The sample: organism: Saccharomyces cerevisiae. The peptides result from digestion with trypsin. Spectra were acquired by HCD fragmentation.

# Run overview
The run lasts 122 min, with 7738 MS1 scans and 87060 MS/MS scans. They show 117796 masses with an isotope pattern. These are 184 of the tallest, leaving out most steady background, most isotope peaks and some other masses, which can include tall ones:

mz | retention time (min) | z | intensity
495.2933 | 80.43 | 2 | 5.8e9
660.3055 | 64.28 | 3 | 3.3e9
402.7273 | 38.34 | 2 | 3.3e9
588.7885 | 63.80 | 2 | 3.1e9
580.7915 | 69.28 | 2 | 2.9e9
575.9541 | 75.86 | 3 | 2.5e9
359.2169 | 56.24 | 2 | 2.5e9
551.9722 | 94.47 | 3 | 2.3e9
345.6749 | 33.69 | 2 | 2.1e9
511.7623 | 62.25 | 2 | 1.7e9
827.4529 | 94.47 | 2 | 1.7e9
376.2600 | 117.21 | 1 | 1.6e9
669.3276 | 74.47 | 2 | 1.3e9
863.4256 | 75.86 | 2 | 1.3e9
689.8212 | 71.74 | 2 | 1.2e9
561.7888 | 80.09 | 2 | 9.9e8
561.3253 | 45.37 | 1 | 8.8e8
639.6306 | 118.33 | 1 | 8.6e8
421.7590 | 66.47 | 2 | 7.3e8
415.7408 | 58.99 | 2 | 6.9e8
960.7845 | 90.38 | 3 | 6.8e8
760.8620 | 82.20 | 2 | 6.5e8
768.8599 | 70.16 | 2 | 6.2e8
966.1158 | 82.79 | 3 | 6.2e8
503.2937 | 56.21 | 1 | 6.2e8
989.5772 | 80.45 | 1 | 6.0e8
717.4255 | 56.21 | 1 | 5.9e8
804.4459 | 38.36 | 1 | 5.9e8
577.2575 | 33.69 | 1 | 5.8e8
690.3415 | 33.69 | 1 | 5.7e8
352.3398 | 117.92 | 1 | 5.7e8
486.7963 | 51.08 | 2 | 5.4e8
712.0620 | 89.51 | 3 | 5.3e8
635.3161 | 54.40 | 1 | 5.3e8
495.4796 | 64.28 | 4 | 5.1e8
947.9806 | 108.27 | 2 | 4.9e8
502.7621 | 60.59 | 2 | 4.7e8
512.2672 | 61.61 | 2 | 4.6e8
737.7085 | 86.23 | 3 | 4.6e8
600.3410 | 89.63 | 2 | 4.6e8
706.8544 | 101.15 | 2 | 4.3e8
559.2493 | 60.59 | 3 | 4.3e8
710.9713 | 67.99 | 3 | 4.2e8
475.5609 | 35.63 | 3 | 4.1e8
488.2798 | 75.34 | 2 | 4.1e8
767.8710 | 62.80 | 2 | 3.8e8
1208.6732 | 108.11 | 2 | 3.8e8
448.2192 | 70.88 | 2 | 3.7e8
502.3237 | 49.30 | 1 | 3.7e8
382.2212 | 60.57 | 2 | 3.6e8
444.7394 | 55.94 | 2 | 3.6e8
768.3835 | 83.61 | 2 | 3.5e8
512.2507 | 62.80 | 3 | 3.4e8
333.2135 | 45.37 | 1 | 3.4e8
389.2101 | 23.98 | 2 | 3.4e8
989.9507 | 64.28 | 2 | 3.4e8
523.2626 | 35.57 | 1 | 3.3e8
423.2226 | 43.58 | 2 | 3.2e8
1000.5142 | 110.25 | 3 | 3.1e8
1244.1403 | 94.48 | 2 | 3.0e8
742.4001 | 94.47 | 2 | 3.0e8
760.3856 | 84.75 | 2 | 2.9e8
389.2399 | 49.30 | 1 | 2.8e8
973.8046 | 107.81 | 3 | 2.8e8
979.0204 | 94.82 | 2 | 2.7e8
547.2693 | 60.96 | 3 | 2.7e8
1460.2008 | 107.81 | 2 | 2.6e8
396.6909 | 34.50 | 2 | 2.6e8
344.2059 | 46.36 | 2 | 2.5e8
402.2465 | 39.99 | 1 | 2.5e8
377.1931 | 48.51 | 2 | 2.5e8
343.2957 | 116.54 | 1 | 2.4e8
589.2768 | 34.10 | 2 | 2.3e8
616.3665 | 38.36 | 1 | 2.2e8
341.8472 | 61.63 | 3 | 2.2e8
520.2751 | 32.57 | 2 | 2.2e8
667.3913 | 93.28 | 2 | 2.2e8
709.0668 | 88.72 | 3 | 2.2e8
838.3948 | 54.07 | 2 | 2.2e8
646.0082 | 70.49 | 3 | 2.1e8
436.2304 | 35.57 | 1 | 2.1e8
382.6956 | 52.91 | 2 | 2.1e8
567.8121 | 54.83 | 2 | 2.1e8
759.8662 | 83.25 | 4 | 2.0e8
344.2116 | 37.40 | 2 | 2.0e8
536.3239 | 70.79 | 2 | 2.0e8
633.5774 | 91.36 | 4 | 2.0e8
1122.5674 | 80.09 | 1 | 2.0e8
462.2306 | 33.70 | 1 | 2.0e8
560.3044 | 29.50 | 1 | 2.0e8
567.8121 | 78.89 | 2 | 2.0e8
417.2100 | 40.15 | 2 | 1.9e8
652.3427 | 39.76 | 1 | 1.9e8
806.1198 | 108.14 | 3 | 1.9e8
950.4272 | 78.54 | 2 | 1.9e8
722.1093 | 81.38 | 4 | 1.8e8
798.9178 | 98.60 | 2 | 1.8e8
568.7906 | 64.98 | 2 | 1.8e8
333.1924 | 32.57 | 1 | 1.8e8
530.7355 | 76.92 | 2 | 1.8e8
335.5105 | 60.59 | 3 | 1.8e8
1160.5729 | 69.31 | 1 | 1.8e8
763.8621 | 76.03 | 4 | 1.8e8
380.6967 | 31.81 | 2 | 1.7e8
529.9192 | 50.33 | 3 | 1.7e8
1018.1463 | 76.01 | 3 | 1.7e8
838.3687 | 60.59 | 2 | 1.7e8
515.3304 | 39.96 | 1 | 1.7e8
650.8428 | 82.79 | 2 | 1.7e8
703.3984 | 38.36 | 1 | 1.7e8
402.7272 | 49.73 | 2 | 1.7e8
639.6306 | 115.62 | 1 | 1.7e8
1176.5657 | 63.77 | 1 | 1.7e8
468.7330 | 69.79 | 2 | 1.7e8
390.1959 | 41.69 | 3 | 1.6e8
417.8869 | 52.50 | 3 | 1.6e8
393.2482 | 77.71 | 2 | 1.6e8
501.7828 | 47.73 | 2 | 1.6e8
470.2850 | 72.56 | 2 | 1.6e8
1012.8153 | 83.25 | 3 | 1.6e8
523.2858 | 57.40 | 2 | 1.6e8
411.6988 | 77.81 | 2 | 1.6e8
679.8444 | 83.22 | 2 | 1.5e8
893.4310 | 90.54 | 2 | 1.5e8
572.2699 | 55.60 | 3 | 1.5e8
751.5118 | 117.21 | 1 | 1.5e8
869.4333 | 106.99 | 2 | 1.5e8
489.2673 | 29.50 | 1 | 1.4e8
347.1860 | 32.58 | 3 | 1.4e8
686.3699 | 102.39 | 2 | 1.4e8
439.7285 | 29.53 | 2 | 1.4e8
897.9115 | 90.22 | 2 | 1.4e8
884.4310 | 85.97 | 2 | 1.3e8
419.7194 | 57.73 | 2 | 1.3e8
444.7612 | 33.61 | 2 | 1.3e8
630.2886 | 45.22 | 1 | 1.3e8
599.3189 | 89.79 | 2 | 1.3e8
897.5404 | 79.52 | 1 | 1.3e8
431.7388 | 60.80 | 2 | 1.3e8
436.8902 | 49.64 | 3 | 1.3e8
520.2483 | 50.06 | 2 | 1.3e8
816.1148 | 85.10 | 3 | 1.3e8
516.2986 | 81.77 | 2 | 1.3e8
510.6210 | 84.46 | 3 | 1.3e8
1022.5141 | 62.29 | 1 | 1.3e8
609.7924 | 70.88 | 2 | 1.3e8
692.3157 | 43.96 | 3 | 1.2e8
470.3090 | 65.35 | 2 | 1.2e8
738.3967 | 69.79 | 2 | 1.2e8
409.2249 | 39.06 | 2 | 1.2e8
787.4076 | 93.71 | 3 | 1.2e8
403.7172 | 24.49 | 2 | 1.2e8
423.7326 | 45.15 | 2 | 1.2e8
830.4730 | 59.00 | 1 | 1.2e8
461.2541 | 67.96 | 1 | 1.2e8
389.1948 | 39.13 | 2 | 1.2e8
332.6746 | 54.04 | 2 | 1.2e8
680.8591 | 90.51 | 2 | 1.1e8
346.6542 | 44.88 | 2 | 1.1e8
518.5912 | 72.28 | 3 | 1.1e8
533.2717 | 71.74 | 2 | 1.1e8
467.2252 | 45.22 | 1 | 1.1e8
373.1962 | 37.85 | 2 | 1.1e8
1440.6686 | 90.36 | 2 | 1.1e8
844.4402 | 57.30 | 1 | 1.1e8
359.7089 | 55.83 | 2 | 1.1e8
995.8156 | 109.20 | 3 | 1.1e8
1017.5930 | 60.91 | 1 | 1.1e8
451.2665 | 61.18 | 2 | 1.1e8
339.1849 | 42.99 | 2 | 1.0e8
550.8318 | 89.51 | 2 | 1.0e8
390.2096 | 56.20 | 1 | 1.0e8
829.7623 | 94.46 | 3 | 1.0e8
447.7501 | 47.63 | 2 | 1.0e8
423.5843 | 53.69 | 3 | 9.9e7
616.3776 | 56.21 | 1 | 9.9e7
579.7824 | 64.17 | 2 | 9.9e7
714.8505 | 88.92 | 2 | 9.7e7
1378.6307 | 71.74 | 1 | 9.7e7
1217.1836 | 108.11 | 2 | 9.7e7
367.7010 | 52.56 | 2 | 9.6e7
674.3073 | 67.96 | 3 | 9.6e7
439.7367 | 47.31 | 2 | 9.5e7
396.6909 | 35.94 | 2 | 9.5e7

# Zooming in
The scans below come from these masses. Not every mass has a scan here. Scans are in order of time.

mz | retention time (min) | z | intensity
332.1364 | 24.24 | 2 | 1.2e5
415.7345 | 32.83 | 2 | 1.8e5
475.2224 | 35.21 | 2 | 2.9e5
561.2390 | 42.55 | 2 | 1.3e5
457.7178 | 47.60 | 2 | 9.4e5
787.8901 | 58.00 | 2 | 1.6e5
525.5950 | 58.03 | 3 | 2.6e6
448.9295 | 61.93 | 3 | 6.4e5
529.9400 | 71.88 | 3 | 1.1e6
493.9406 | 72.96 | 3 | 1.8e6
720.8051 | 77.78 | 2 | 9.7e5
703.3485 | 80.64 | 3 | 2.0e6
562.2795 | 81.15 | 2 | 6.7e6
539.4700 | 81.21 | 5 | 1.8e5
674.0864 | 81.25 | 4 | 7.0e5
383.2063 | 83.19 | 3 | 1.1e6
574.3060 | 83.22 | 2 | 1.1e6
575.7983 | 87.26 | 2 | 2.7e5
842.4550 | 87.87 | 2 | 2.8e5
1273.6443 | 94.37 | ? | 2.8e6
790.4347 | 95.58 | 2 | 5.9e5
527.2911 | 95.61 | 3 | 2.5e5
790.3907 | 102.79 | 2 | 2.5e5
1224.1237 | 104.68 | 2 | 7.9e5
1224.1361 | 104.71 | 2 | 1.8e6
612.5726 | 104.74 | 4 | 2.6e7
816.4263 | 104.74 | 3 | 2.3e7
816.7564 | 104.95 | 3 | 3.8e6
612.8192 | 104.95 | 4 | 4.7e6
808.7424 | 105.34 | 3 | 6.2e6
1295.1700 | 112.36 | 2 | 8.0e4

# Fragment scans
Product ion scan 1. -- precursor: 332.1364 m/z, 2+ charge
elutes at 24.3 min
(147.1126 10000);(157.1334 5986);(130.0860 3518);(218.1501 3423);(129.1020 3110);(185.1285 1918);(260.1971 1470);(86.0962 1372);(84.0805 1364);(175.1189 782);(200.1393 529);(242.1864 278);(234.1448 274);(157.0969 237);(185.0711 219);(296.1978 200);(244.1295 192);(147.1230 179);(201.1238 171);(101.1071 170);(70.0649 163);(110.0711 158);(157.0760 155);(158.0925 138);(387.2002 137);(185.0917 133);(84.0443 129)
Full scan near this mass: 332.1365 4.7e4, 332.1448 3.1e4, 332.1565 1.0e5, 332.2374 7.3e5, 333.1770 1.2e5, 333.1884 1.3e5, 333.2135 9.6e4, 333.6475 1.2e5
Fragment assignments: none made
Top candidate: unassigned

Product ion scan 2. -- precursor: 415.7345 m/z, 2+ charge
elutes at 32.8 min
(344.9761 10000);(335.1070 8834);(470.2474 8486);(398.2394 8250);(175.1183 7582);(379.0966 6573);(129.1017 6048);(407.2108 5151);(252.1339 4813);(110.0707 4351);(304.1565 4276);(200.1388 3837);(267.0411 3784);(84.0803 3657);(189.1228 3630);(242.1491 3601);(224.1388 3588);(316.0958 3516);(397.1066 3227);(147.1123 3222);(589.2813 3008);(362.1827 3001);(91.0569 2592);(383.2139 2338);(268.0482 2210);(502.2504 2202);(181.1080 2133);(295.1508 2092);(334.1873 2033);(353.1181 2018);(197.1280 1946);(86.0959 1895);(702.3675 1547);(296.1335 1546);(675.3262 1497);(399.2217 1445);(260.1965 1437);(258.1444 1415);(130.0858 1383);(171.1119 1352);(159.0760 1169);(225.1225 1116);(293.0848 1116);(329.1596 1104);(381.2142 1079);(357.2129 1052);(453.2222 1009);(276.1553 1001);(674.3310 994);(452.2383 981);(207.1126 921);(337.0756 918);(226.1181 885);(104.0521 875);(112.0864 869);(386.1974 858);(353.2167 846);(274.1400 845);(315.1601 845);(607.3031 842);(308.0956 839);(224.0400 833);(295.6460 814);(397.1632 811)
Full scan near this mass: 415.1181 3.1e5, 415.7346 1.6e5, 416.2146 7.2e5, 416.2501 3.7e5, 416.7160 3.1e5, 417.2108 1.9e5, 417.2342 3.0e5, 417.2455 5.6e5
Fragment assignments: y1 (147.11), y2 (276.16), y4 (502.25), y5 (589.28), y6 (702.37), y1-H2O (129.10), y1-NH3 (130.09), y2-H2O (258.14), Imm-K-NH3 (84.08), Imm-L/I (86.10)
Top candidate: KLSPEEK (0.90)

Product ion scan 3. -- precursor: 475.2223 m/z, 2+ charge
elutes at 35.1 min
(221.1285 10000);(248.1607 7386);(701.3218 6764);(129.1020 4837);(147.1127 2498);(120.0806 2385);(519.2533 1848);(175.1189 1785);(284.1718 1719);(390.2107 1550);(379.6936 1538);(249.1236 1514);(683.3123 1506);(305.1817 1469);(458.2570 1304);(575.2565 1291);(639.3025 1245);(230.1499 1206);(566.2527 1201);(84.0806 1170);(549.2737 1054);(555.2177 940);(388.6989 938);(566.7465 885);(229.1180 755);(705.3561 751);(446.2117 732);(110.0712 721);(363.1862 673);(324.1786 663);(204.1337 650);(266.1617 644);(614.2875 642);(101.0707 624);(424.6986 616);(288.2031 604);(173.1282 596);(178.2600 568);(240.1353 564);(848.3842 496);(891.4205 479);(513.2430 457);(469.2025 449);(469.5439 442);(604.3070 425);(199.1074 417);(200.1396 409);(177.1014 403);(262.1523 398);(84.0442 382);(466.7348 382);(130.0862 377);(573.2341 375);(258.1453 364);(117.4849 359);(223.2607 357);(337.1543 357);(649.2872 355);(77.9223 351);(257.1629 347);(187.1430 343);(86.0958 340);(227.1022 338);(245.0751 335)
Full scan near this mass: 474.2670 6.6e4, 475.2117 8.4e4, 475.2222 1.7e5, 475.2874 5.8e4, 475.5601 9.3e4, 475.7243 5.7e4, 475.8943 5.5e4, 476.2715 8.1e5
Fragment assignments: y1 (147.11), y2 (284.17), y4 (513.24), y5 (614.29), y6 (701.32), y7 (848.38), y7²⁺ (424.70), b2 (249.12), y1-H2O (129.10), y1-NH3 (130.09), y2-H2O (266.16), y6-H2O (683.31), a2 (221.13), Imm-K-NH3 (84.08), Imm-H (110.07), Imm-F (120.08)
Top candidate: TFSTNDHK (0.99)
Probably co-isolated: FKEEDEKESQR, 3+, precursor 475.56. Ions: y1 (175.12), y3 (390.21), y4 (519.25), b5 (649.29), y7 (891.42)

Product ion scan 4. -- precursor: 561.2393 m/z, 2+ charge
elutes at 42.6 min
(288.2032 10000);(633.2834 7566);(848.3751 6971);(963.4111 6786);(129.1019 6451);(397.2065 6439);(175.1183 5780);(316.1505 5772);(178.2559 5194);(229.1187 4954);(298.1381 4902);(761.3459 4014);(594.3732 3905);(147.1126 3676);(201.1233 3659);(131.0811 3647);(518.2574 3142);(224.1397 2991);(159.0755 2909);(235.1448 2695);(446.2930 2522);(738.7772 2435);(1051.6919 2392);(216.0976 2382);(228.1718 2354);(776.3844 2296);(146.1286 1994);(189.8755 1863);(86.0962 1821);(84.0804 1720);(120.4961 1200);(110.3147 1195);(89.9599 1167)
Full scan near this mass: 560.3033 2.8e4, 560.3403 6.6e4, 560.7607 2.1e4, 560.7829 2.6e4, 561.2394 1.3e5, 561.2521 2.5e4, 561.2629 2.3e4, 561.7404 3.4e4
Fragment assignments: y1 (175.12), y2 (288.20), y4 (518.26), y5 (633.28), y6 (761.35), y7 (848.38), y8 (963.41), b2 (159.08), a2 (131.08), int(DI-CO) (201.12), int(SQ) (216.10), int(DI) (229.12), Imm-L/I (86.10)
Top candidate: ASDSQDDDIR (0.99)

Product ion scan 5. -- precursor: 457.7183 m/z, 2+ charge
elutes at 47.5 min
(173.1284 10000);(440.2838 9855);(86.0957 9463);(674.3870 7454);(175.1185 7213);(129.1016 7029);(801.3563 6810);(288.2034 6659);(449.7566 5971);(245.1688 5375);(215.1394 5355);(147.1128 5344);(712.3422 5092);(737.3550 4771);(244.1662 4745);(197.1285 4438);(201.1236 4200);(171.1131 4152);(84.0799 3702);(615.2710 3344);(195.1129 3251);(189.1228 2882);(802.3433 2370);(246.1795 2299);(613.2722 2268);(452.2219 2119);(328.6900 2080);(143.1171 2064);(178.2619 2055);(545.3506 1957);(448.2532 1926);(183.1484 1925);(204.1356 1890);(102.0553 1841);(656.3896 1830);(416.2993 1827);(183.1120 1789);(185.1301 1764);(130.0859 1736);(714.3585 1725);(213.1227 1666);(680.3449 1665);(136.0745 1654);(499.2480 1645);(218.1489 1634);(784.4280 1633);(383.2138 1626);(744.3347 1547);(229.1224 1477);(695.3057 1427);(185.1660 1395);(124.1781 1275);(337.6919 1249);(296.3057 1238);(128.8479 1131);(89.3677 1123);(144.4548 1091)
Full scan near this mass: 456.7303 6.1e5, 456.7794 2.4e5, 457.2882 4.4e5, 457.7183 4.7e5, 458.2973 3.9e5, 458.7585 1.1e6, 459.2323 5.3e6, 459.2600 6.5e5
Fragment assignments: y1 (147.11), y2 (218.15), y4 (452.22), y5 (615.27), y6 (744.33), y7 (801.36), b2 (171.11), y1-H2O (129.10), y1-NH3 (130.09), y2-NH3 (201.12), a2 (143.12), Imm-K-NH3 (84.08), Imm-L/I (86.10), Imm-E (102.06), Imm-Y (136.07)
Top candidate: LGEYSM[Oxidation]AK (0.99)

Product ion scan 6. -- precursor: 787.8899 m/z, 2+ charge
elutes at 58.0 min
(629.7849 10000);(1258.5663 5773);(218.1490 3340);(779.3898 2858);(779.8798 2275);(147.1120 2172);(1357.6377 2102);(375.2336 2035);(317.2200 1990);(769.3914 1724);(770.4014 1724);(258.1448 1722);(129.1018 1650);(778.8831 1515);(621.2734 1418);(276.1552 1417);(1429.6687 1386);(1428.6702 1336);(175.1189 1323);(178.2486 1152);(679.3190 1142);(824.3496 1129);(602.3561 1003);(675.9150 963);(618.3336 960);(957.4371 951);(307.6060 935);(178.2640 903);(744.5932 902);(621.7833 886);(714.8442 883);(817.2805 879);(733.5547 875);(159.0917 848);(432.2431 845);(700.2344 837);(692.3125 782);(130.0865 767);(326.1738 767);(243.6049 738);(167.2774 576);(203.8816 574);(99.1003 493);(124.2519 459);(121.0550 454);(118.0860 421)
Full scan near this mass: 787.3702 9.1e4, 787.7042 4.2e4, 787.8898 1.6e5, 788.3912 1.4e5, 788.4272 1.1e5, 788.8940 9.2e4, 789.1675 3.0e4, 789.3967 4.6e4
Fragment assignments: y1 (147.11), y2 (218.15), y3 (317.22), y4 (432.24), y5 (618.33), b8 (957.44), b10 (1258.57), b10²⁺ (629.78), b11 (1357.64), b11²⁺ (679.32), b12 (1428.67), b12²⁺ (714.84), y1-H2O (129.10), y1-NH3 (130.09), b10-NH3²⁺ (621.27), p-H2O²⁺ (778.88), p-NH3²⁺ (779.39), Imm-W (159.09), b12 iso1 (1429.67)
Top candidate: RPTHYNTSWDVAK (0.90)

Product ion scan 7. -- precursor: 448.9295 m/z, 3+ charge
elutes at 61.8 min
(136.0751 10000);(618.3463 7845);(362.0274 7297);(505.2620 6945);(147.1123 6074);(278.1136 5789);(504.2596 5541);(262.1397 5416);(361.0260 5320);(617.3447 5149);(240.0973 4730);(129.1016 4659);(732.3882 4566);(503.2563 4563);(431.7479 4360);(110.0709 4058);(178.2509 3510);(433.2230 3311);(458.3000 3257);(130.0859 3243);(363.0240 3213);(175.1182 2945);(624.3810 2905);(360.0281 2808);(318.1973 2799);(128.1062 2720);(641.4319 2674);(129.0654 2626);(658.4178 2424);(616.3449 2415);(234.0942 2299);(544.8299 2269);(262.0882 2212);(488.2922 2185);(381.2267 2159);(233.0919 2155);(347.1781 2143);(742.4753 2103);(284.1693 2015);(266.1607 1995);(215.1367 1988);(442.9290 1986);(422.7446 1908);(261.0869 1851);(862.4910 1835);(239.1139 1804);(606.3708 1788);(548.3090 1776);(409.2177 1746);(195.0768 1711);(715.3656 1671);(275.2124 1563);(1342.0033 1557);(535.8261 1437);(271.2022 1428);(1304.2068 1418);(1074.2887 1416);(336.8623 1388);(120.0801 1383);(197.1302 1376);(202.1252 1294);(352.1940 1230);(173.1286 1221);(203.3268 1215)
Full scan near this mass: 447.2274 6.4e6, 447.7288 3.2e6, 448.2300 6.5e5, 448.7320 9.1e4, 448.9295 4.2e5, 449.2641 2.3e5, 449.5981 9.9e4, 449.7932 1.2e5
Fragment assignments: y1 (147.11), y2 (284.17), y5 (624.38), y6²⁺ (381.23), y7 (862.49), y7²⁺ (431.75), y8²⁺ (488.29), y9²⁺ (544.83), y1-H2O (129.10), y1-NH3 (130.09), y2-H2O (266.16), y7-H2O²⁺ (422.74), y9-H2O²⁺ (535.83), b2-H2O (239.11), b2-NH3 (240.10), b3-H2O (352.19), b7-H2O²⁺ (409.22), p-H2O³⁺ (442.93), Imm-H (110.07)
Top candidate: QQLITHNILHK (0.99)

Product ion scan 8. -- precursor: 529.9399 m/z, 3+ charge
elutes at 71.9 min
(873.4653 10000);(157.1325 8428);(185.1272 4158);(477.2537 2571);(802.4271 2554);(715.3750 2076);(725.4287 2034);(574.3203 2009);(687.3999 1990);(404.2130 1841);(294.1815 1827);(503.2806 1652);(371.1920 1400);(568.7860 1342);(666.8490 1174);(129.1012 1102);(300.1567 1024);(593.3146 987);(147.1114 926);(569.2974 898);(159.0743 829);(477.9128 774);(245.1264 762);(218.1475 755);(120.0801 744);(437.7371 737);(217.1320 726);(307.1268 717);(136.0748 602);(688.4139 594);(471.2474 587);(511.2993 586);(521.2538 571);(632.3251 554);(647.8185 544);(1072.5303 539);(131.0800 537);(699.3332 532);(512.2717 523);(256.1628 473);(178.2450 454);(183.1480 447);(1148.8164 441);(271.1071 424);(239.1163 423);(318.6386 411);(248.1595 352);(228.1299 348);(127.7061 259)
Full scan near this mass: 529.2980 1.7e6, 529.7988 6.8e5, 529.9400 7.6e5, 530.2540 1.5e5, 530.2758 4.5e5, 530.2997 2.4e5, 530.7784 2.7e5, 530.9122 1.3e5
Fragment assignments: y1 (147.11), y2 (294.18), y8 (1072.53), y9²⁺ (593.31), y10²⁺ (666.85), y11²⁺ (715.38), y11³⁺ (477.25), b2 (159.07), b11²⁺ (647.82), y1-H2O (129.10), a2 (131.08), a3 (228.13), Imm-F (120.08), Imm-Y (136.07)
Top candidate: ASPFLKDEYKDFK (0.99)
Probably co-isolated: AIADLAVGEAK, 2+, precursor 529.30. Ions: b2 (185.13), b4 (371.19), y4 (404.21), y5 (503.28), y6 (574.32), y7 (687.40), y8 (802.43), y9 (873.47)

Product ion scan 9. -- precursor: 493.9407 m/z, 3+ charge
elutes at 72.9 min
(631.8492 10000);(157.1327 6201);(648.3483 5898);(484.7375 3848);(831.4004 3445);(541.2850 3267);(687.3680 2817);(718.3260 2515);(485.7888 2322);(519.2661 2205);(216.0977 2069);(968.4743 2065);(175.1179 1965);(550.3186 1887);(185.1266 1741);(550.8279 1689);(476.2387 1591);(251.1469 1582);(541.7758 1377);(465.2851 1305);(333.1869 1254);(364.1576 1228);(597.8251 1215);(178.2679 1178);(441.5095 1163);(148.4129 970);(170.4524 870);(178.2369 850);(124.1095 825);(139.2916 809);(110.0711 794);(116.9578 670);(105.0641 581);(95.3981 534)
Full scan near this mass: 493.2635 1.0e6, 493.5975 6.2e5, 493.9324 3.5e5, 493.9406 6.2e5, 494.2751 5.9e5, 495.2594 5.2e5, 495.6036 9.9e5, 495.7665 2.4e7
Fragment assignments: y1 (175.12), y5 (718.33), y6 (831.40), y7 (968.47), y7²⁺ (484.74), y8²⁺ (541.29), y9²⁺ (597.83), y10²⁺ (648.35), b2 (185.13), a2 (157.13), int(TLIH) (465.29), Imm-H (110.07)
Top candidate: AITLIHLHQYDR (0.99)

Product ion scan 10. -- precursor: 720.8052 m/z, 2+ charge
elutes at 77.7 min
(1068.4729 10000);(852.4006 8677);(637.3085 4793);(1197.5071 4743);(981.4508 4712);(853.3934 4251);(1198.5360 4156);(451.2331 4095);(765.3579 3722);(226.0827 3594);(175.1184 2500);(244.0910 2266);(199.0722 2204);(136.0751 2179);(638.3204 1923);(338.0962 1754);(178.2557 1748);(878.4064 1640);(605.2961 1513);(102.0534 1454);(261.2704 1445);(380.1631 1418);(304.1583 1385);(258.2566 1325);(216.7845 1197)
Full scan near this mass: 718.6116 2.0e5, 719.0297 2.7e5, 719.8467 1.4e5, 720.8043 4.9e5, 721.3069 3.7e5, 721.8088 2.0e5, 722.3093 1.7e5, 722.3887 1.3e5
Fragment assignments: y1 (175.12), y2 (304.16), y3 (451.23), y4 (637.31), y5 (765.36), y6 (852.40), y7 (981.45), y8 (1068.47), y9 (1197.51), b2 (244.09), b2-H2O (226.08), a1 (102.05)
Top candidate: ENESESQWFER (0.99)

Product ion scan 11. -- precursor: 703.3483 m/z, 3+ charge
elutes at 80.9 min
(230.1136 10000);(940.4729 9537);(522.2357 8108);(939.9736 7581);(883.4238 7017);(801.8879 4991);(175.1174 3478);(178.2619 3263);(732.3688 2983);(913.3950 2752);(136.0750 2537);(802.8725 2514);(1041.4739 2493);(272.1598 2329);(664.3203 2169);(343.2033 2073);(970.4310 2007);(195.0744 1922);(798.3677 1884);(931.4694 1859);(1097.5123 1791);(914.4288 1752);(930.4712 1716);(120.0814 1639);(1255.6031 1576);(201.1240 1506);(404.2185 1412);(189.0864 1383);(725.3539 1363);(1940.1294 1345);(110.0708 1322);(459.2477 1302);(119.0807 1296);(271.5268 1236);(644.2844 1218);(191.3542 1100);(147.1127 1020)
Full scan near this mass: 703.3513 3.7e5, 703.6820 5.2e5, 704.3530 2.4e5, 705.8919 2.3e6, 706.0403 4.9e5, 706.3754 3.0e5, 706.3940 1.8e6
Fragment assignments: y1 (175.12), y6 (798.37), y7 (913.40), y10 (1255.60), y13²⁺ (801.89), y14²⁺ (883.42), y15²⁺ (939.97), b2 (230.11), b3 (343.20), y15-NH3²⁺ (931.47), Imm-H (110.07), Imm-F (120.08), Imm-Y (136.08), y15²⁺ iso1 (940.47)
Top candidate: TQLYFEATLKDEHDLER (0.90)

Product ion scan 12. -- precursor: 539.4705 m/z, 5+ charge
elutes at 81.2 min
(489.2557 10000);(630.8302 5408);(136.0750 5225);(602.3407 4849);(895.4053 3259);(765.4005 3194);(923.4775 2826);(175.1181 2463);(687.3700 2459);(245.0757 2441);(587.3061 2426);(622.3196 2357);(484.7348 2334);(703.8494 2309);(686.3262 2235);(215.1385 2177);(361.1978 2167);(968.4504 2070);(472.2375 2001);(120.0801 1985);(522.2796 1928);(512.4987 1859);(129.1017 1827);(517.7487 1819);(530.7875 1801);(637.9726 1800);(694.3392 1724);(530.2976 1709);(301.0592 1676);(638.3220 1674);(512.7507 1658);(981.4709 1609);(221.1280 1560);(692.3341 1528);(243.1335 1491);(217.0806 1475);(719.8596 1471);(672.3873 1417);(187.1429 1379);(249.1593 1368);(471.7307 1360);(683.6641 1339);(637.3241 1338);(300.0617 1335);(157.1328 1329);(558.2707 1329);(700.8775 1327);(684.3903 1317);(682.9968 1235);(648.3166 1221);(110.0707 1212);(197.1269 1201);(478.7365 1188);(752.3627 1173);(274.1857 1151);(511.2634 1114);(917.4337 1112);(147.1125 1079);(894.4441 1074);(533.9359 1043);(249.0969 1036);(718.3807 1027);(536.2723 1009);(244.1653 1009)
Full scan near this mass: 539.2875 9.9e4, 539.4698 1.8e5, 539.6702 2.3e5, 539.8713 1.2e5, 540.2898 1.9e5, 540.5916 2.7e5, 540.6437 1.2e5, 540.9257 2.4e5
Fragment assignments: y1 (175.12), y2 (361.20), y3 (489.26), y4 (602.34), y5 (765.40), y6 (894.44), y7 (981.47), b6 (692.33), y3-NH3 (472.24), b2-NH3 (249.10), b8-NH3 (917.43), Imm-H (110.07), Imm-F (120.08), Imm-Y (136.08)
Top candidate: QHAFAHIESHLDKTPSEYIQWR (0.90)

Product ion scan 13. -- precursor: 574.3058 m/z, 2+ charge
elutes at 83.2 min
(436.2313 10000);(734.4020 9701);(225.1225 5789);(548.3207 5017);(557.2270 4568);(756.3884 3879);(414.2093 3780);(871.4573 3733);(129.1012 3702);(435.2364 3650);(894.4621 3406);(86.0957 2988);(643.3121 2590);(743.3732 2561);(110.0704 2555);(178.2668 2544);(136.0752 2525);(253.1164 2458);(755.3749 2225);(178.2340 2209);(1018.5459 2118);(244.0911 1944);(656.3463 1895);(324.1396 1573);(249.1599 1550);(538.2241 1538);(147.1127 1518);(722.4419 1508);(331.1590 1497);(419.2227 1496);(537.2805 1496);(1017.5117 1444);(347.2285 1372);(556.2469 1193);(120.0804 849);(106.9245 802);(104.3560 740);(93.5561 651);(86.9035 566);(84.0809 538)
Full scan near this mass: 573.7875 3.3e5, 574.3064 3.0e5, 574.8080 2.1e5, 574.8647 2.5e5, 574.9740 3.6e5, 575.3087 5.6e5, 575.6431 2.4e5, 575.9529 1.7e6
Fragment assignments: y3 (435.24), y4 (548.32), y5 (734.40), y6 (871.46), y6²⁺ (436.23), b3 (414.21), a2 (249.16), Imm-L/I (86.10), Imm-H (110.07), Imm-Y (136.08)
Top candidate: YLHWIPYR (0.95)

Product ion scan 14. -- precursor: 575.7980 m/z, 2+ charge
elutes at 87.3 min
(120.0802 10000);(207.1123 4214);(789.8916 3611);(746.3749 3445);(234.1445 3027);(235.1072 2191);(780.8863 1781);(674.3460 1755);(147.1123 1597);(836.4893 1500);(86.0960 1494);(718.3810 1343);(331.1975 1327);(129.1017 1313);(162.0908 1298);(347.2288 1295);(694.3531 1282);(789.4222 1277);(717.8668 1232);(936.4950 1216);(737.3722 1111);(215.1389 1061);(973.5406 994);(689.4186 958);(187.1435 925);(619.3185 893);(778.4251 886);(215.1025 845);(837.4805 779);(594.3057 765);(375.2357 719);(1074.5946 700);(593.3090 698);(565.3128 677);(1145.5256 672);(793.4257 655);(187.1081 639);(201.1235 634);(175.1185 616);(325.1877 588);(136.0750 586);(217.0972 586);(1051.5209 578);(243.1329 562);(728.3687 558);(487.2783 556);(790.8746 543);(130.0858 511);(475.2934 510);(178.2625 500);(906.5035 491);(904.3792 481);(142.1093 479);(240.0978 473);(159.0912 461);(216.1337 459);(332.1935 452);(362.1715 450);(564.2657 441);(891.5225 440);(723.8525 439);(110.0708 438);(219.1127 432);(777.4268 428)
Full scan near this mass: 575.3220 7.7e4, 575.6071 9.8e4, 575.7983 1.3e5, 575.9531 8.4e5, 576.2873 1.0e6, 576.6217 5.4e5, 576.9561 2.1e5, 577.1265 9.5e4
Fragment assignments: y1 (147.11), y3 (332.19), y5 (619.32), y6 (718.38), y7 (789.42), y8 (936.50), y9 (1051.52), b2 (215.10), b3 (362.17), y1-H2O (129.10), y1-NH3 (130.09), a2 (187.11), Imm-F (120.08), Imm-W (159.09)
Top candidate: VDFAVTWANK (0.99)

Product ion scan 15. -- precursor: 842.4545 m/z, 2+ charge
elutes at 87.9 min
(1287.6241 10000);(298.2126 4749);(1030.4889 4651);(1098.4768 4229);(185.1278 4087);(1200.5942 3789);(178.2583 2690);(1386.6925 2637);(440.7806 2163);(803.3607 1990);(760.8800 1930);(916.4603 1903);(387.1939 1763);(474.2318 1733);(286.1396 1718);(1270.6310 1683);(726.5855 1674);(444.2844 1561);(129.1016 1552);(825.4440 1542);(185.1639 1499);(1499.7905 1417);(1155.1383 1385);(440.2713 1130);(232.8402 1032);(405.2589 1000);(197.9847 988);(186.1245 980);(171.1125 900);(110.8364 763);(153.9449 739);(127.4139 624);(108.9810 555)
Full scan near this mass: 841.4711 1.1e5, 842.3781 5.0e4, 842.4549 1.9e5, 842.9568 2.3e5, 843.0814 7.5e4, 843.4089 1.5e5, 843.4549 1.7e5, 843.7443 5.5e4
Fragment assignments: y3 (387.19), y4 (474.23), y7 (803.36), y9 (1030.49), y11 (1200.59), y12 (1287.62), y13 (1386.69), y14 (1499.79), b2 (185.13), b3 (298.21), int(GL) (171.11), int(TSP) (286.14)
Top candidate: IALVSGLNLNNTSPDR (0.99)

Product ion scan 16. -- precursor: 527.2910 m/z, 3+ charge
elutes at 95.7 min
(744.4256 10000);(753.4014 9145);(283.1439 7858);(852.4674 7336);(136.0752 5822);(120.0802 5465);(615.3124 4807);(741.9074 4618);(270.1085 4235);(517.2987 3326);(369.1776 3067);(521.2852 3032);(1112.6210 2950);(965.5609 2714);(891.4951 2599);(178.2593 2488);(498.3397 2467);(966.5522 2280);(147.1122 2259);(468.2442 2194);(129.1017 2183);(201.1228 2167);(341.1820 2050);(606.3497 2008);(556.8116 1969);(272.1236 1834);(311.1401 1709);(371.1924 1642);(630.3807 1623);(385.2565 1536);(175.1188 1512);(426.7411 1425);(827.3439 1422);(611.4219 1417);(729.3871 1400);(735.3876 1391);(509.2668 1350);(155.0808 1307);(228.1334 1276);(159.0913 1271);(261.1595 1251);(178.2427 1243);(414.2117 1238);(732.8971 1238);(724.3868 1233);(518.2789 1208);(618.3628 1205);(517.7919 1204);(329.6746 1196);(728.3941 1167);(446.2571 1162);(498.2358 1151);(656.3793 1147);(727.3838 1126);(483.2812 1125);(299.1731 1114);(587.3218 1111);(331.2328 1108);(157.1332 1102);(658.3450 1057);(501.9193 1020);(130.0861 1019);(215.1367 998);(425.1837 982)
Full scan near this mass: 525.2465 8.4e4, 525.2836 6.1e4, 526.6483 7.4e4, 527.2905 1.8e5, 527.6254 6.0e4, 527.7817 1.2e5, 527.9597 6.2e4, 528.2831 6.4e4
Fragment assignments: y1 (147.11), y6 (753.40), y7 (852.47), y7²⁺ (426.74), y8 (965.56), y8²⁺ (483.28), y9 (1112.62), y9²⁺ (556.81), y10²⁺ (606.35), y13²⁺ (741.91), b2 (155.08), b3 (270.11), b4 (369.18), b5 (468.24), b6 (615.31), b7 (728.39), y1-H2O (129.10), y1-NH3 (130.09), y6-H2O (735.39), y13-H2O²⁺ (732.90), a4 (341.18), a6 (587.32), p-H2O³⁺ (521.29), int(FI) (261.16), int(GDV) (272.12), int(GDVV) (371.19), Imm-F (120.08)
Top candidate: PGDVVFIVSERPHK (0.99)

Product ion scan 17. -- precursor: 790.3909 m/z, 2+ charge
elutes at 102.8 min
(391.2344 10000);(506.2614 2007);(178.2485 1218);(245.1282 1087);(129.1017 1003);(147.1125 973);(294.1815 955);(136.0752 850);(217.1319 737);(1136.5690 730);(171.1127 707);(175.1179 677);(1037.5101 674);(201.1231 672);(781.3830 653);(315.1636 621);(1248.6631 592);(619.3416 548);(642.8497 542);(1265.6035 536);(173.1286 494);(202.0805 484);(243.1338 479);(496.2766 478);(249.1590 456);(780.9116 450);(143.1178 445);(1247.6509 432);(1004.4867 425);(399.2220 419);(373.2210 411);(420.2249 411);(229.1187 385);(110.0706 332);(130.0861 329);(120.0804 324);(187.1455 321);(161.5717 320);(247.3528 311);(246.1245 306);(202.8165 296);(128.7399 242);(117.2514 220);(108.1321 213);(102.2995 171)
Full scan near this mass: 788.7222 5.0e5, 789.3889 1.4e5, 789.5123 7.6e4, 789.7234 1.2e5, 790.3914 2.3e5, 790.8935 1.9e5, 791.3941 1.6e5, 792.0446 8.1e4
Fragment assignments: y1 (147.11), y3 (420.22), y8 (1037.51), y9 (1136.57), y10 (1265.60), b2 (202.08), b3 (315.16), y1-H2O (129.10), y1-NH3 (130.09), p-H2O²⁺ (781.38), Imm-F (120.08)
Top candidate: NSLEVNDIFQSWK (0.99)

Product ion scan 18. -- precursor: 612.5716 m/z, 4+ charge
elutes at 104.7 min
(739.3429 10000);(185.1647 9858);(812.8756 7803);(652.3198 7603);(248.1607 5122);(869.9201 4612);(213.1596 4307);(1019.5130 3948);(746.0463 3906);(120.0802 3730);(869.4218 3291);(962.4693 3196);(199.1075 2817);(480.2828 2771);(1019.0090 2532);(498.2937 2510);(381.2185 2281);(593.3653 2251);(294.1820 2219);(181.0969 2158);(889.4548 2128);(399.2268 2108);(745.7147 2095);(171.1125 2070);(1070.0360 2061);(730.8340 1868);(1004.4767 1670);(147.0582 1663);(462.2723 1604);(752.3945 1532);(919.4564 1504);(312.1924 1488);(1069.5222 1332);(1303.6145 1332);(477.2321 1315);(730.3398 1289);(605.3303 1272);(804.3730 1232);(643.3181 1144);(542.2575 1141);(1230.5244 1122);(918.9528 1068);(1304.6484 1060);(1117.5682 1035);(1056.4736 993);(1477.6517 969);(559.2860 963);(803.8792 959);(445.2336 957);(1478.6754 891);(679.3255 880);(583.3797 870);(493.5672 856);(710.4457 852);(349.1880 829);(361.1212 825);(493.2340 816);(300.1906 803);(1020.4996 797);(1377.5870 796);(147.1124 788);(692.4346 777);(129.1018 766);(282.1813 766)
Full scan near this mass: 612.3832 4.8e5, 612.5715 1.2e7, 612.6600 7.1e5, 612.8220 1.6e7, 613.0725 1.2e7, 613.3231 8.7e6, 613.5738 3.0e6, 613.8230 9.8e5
Fragment assignments: y1 (147.11), y2 (248.16), y4 (477.23), y5 (605.33), y6 (752.39), y7 (889.45), y7²⁺ (445.23), y8 (1004.48), y9 (1117.57), y9²⁺ (559.29), y11 (1303.61), y11²⁺ (652.32), y12²⁺ (739.34), y12³⁺ (493.23), y13²⁺ (812.88), y13³⁺ (542.26), y14²⁺ (869.42), y15²⁺ (918.95), y16²⁺ (962.47), y17²⁺ (1019.01), y18²⁺ (1069.52), y19³⁺ (745.71), b2 (213.16), b7 (710.45), y1-H2O (129.10), y11-H2O²⁺ (643.32), y12-H2O²⁺ (730.34), y12-NH3²⁺ (730.83), y13-H2O²⁺ (803.88), y13-NH3²⁺ (804.37), b6-H2O (593.37), b7-H2O (692.43), a2 (185.16), int(PT-CO) (171.11), int(PT-H2O) (181.10), int(PT) (199.11), int(LSV-H2O) (282.18), int(LPT-H2O) (294.18), int(LSV) (300.19), int(LPT) (312.19), int(C[+71.0371]GE) (361.12), int(PTLS) (399.23), int(PTLSV) (498.29), Imm-F (120.08), y12³⁺ iso1 (493.57), y19³⁺ iso1 (746.05), y14²⁺ iso1 (869.92), y15²⁺ iso1 (919.46), y17²⁺ iso1 (1019.51)
Top candidate: VLPTLSVLFC[+71.0371]GEIDHFKNDTK (0.90)

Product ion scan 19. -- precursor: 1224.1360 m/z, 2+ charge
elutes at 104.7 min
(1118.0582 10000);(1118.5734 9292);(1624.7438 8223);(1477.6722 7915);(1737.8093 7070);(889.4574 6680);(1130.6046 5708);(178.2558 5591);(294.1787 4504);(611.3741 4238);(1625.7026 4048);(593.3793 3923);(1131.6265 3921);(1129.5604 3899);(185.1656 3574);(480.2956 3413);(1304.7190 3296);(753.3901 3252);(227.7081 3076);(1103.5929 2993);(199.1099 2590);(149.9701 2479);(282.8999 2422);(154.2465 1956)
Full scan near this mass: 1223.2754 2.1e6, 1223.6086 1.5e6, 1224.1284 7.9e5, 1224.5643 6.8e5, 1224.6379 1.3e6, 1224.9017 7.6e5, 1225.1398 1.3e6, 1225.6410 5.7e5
Fragment assignments: y7 (889.46), y12 (1477.67), y13 (1624.74), y14 (1737.81), y19²⁺ (1118.06), b6 (611.37), a2 (185.17)
Top candidate: VLPTLSVLFC[+71.0371]GEIDHFKNDTK (0.90)

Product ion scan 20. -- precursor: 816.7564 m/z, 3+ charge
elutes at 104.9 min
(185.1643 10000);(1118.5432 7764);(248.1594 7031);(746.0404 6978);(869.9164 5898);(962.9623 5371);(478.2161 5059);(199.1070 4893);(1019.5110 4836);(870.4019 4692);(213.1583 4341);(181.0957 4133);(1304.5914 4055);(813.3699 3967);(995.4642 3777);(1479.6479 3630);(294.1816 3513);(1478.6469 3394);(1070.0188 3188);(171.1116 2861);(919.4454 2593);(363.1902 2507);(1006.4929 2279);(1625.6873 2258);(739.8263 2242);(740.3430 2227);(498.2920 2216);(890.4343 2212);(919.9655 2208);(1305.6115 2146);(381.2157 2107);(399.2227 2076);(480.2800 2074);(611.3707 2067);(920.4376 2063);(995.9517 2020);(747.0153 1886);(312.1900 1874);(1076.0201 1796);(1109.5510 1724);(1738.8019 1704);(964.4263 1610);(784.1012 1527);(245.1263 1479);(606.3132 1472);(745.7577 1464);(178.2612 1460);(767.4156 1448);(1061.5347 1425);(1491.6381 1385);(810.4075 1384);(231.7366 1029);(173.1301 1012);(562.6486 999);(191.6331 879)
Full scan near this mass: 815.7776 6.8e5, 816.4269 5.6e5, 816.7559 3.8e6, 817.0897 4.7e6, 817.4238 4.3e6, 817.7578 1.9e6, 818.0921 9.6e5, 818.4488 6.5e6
Relative to scan 19, the neutral mass is about 0.99 Da heavier. Recurring here: scan 19's b6. Shifted by that mass: that scan's y7 to 890.43, y12 to 1478.65, y14 to 1738.80.
Fragment assignments: y2 (248.16), y3 (363.19), y4 (478.22), y5 (606.31), y7 (890.43), y9 (1118.54), y11 (1304.59), y12 (1478.65), y12²⁺ (739.83), y13²⁺ (813.37), y14 (1738.80), y14²⁺ (869.92), y15²⁺ (919.45), y16²⁺ (962.96), y17²⁺ (1019.51), y18²⁺ (1070.02), b2 (213.16), b6 (611.37), y19-H2O²⁺ (1109.55), a2 (185.16), int(PT-CO) (171.11), int(PT-H2O) (181.10), int(PT) (199.11), int(LPT-H2O) (294.18), int(LPT) (312.19), int(PTLS) (399.22), int(PTLSV) (498.29), y12 iso1 (1479.65)
Top candidate: VLPTLSVLFC[+71.0371]GEIDHFKN[+0.9840]DTK (0.90)

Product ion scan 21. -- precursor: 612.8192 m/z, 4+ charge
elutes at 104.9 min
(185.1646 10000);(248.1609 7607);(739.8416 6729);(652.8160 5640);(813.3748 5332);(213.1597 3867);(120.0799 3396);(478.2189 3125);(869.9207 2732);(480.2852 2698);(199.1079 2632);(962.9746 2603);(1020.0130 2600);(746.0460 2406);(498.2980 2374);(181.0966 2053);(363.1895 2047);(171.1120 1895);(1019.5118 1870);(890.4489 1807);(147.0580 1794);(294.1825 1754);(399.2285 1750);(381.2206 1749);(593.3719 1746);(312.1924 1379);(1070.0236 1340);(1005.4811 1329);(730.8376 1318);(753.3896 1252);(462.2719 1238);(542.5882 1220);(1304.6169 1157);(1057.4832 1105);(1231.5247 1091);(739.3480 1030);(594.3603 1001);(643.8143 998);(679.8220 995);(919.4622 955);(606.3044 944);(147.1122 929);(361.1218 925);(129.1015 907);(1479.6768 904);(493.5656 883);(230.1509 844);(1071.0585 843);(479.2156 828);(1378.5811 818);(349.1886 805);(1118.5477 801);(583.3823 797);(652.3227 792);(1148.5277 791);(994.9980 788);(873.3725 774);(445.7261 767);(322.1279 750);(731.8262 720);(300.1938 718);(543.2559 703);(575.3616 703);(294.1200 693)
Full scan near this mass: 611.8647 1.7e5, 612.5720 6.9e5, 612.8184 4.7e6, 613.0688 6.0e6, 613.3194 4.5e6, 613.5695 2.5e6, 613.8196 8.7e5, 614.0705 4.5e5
Same neutral mass as scan 20, in a different charge state and at about the same time. Shared peaks include scan 20's y11, y12²⁺, y13²⁺, y14²⁺, y15²⁺, y16²⁺, y17²⁺ and y18²⁺.
Fragment assignments: y1 (147.11), y2 (248.16), y3 (363.19), y4 (478.22), y5 (606.30), y6 (753.39), y7 (890.45), y7²⁺ (445.73), y8 (1005.48), y9 (1118.55), y11 (1304.62), y11²⁺ (652.82), y12²⁺ (739.84), y12³⁺ (493.57), y13²⁺ (813.37), y13³⁺ (542.59), y14²⁺ (869.92), y15²⁺ (919.46), y16²⁺ (962.97), y17²⁺ (1019.51), y18²⁺ (1070.02), y19³⁺ (746.05), b2 (213.16), y2-H2O (230.15), y11-H2O²⁺ (643.81), y12-H2O²⁺ (730.84), b6-H2O (593.37), a2 (185.16), int(PT) (199.11), int(LPT-H2O) (294.18), int(LSV) (300.19), int(LPT) (312.19), int(FC[+71.0371]) (322.13), int(C[+71.0371]GE) (361.12), int(PTLS) (399.23), int(PTLSV) (498.30), Imm-F (120.08), y17²⁺ iso1 (1020.01)
Top candidate: VLPTLSVLFC[+71.0371]GEIDHFKN[+0.9840]DTK (0.90)

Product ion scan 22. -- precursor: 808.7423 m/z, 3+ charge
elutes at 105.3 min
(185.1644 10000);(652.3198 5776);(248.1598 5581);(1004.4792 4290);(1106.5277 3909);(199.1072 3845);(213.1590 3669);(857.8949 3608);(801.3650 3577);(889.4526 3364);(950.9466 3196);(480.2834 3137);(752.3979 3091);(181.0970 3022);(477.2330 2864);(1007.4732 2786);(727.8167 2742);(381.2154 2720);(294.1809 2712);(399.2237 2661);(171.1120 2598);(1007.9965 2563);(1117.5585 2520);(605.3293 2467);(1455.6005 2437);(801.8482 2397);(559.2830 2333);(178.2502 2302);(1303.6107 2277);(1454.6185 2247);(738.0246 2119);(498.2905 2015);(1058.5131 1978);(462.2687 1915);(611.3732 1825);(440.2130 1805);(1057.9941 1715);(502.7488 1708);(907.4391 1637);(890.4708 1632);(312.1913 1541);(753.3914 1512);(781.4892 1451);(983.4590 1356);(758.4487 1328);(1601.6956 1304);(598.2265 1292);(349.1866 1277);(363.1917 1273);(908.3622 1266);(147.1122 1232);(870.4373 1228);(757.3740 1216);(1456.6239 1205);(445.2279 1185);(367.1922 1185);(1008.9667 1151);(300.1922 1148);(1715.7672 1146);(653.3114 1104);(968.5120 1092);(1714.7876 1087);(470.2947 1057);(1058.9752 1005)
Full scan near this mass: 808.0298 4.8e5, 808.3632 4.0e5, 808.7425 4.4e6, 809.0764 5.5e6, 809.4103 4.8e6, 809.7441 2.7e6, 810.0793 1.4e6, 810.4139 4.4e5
Fragment assignments: y1 (147.11), y2 (248.16), y3 (363.19), y4 (477.23), y5 (605.33), y6 (752.40), y7 (889.45), y7²⁺ (445.23), y8 (1004.48), y8²⁺ (502.75), y9 (1117.56), y9²⁺ (559.28), y11 (1303.61), y11²⁺ (652.32), y12 (1454.62), y12²⁺ (727.82), y13 (1601.70), y14 (1714.79), y14²⁺ (857.89), y15²⁺ (907.44), y16²⁺ (950.95), y17²⁺ (1007.47), y18²⁺ (1057.99), y19²⁺ (1106.53), y19³⁺ (738.02), b2 (213.16), b6 (611.37), a2 (185.16), int(PT-CO) (171.11), int(PT-H2O) (181.10), int(PT) (199.11), int(LPT-H2O) (294.18), int(LSV) (300.19), int(LPT) (312.19), int(PTLS) (399.22), int(PTLSV) (498.29)
Top candidate: VLPTLSVLFC[+47.9847]GEIDHFKNDTK (0.40)

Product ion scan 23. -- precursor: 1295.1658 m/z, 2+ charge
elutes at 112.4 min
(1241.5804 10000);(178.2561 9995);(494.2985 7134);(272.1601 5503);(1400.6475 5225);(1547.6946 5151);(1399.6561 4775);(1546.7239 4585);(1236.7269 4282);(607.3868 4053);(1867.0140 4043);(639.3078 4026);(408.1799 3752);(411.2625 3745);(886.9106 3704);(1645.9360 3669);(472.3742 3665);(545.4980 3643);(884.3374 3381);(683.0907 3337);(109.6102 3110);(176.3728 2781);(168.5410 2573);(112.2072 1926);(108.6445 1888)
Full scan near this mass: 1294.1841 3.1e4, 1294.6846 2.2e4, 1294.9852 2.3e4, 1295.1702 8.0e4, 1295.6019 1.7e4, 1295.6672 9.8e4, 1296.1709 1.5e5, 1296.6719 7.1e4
Fragment assignments: y5 (639.31), y10 (1241.58), y12 (1399.66), y13 (1546.72), b3 (272.16), int(PSLL) (411.26), y12 iso1 (1400.65)
Top candidate: TLGFPSLLTLFSAPNYLDTYNNK (0.60)

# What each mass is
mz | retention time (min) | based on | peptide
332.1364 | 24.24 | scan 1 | unlabelled
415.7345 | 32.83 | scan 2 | KLSPEEK
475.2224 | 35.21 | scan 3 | TFSTNDHK
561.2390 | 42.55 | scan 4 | ASDSQDDDIR
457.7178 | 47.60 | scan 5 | LGEYSM[Oxidation]AK
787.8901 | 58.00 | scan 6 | RPTHYNTSWDVAK
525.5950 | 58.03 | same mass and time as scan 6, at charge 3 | RPTHYNTSWDVAK
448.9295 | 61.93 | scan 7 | QQLITHNILHK
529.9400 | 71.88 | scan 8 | ASPFLKDEYKDFK
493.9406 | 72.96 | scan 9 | AITLIHLHQYDR
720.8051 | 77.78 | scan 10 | ENESESQWFER
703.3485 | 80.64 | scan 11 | TQLYFEATLKDEHDLER
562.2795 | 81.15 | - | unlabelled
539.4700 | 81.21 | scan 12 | QHAFAHIESHLDKTPSEYIQWR
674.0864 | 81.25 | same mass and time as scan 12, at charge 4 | QHAFAHIESHLDKTPSEYIQWR
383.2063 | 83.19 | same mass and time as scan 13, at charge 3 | YLHWIPYR
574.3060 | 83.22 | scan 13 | YLHWIPYR
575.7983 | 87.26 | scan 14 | VDFAVTWANK
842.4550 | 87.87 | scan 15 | IALVSGLNLNNTSPDR
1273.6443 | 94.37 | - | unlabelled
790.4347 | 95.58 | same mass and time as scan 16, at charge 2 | PGDVVFIVSERPHK
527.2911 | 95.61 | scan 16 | PGDVVFIVSERPHK
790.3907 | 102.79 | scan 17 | NSLEVNDIFQSWK
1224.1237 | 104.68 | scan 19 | VLPTLSVLFC[+71.0371]GEIDHFKNDTK
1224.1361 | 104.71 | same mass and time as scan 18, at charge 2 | VLPTLSVLFC[+71.0371]GEIDHFKNDTK
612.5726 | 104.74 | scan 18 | VLPTLSVLFC[+71.0371]GEIDHFKNDTK
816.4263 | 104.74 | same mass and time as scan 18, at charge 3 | VLPTLSVLFC[+71.0371]GEIDHFKNDTK
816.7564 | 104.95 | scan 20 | VLPTLSVLFC[+71.0371]GEIDHFKN[+0.9840]DTK
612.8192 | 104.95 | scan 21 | VLPTLSVLFC[+71.0371]GEIDHFKN[+0.9840]DTK
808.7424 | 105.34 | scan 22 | VLPTLSVLFC[+47.9847]GEIDHFKNDTK (only a guess)
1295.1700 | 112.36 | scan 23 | TLGFPSLLTLFSAPNYLDTYNNK (uncertain)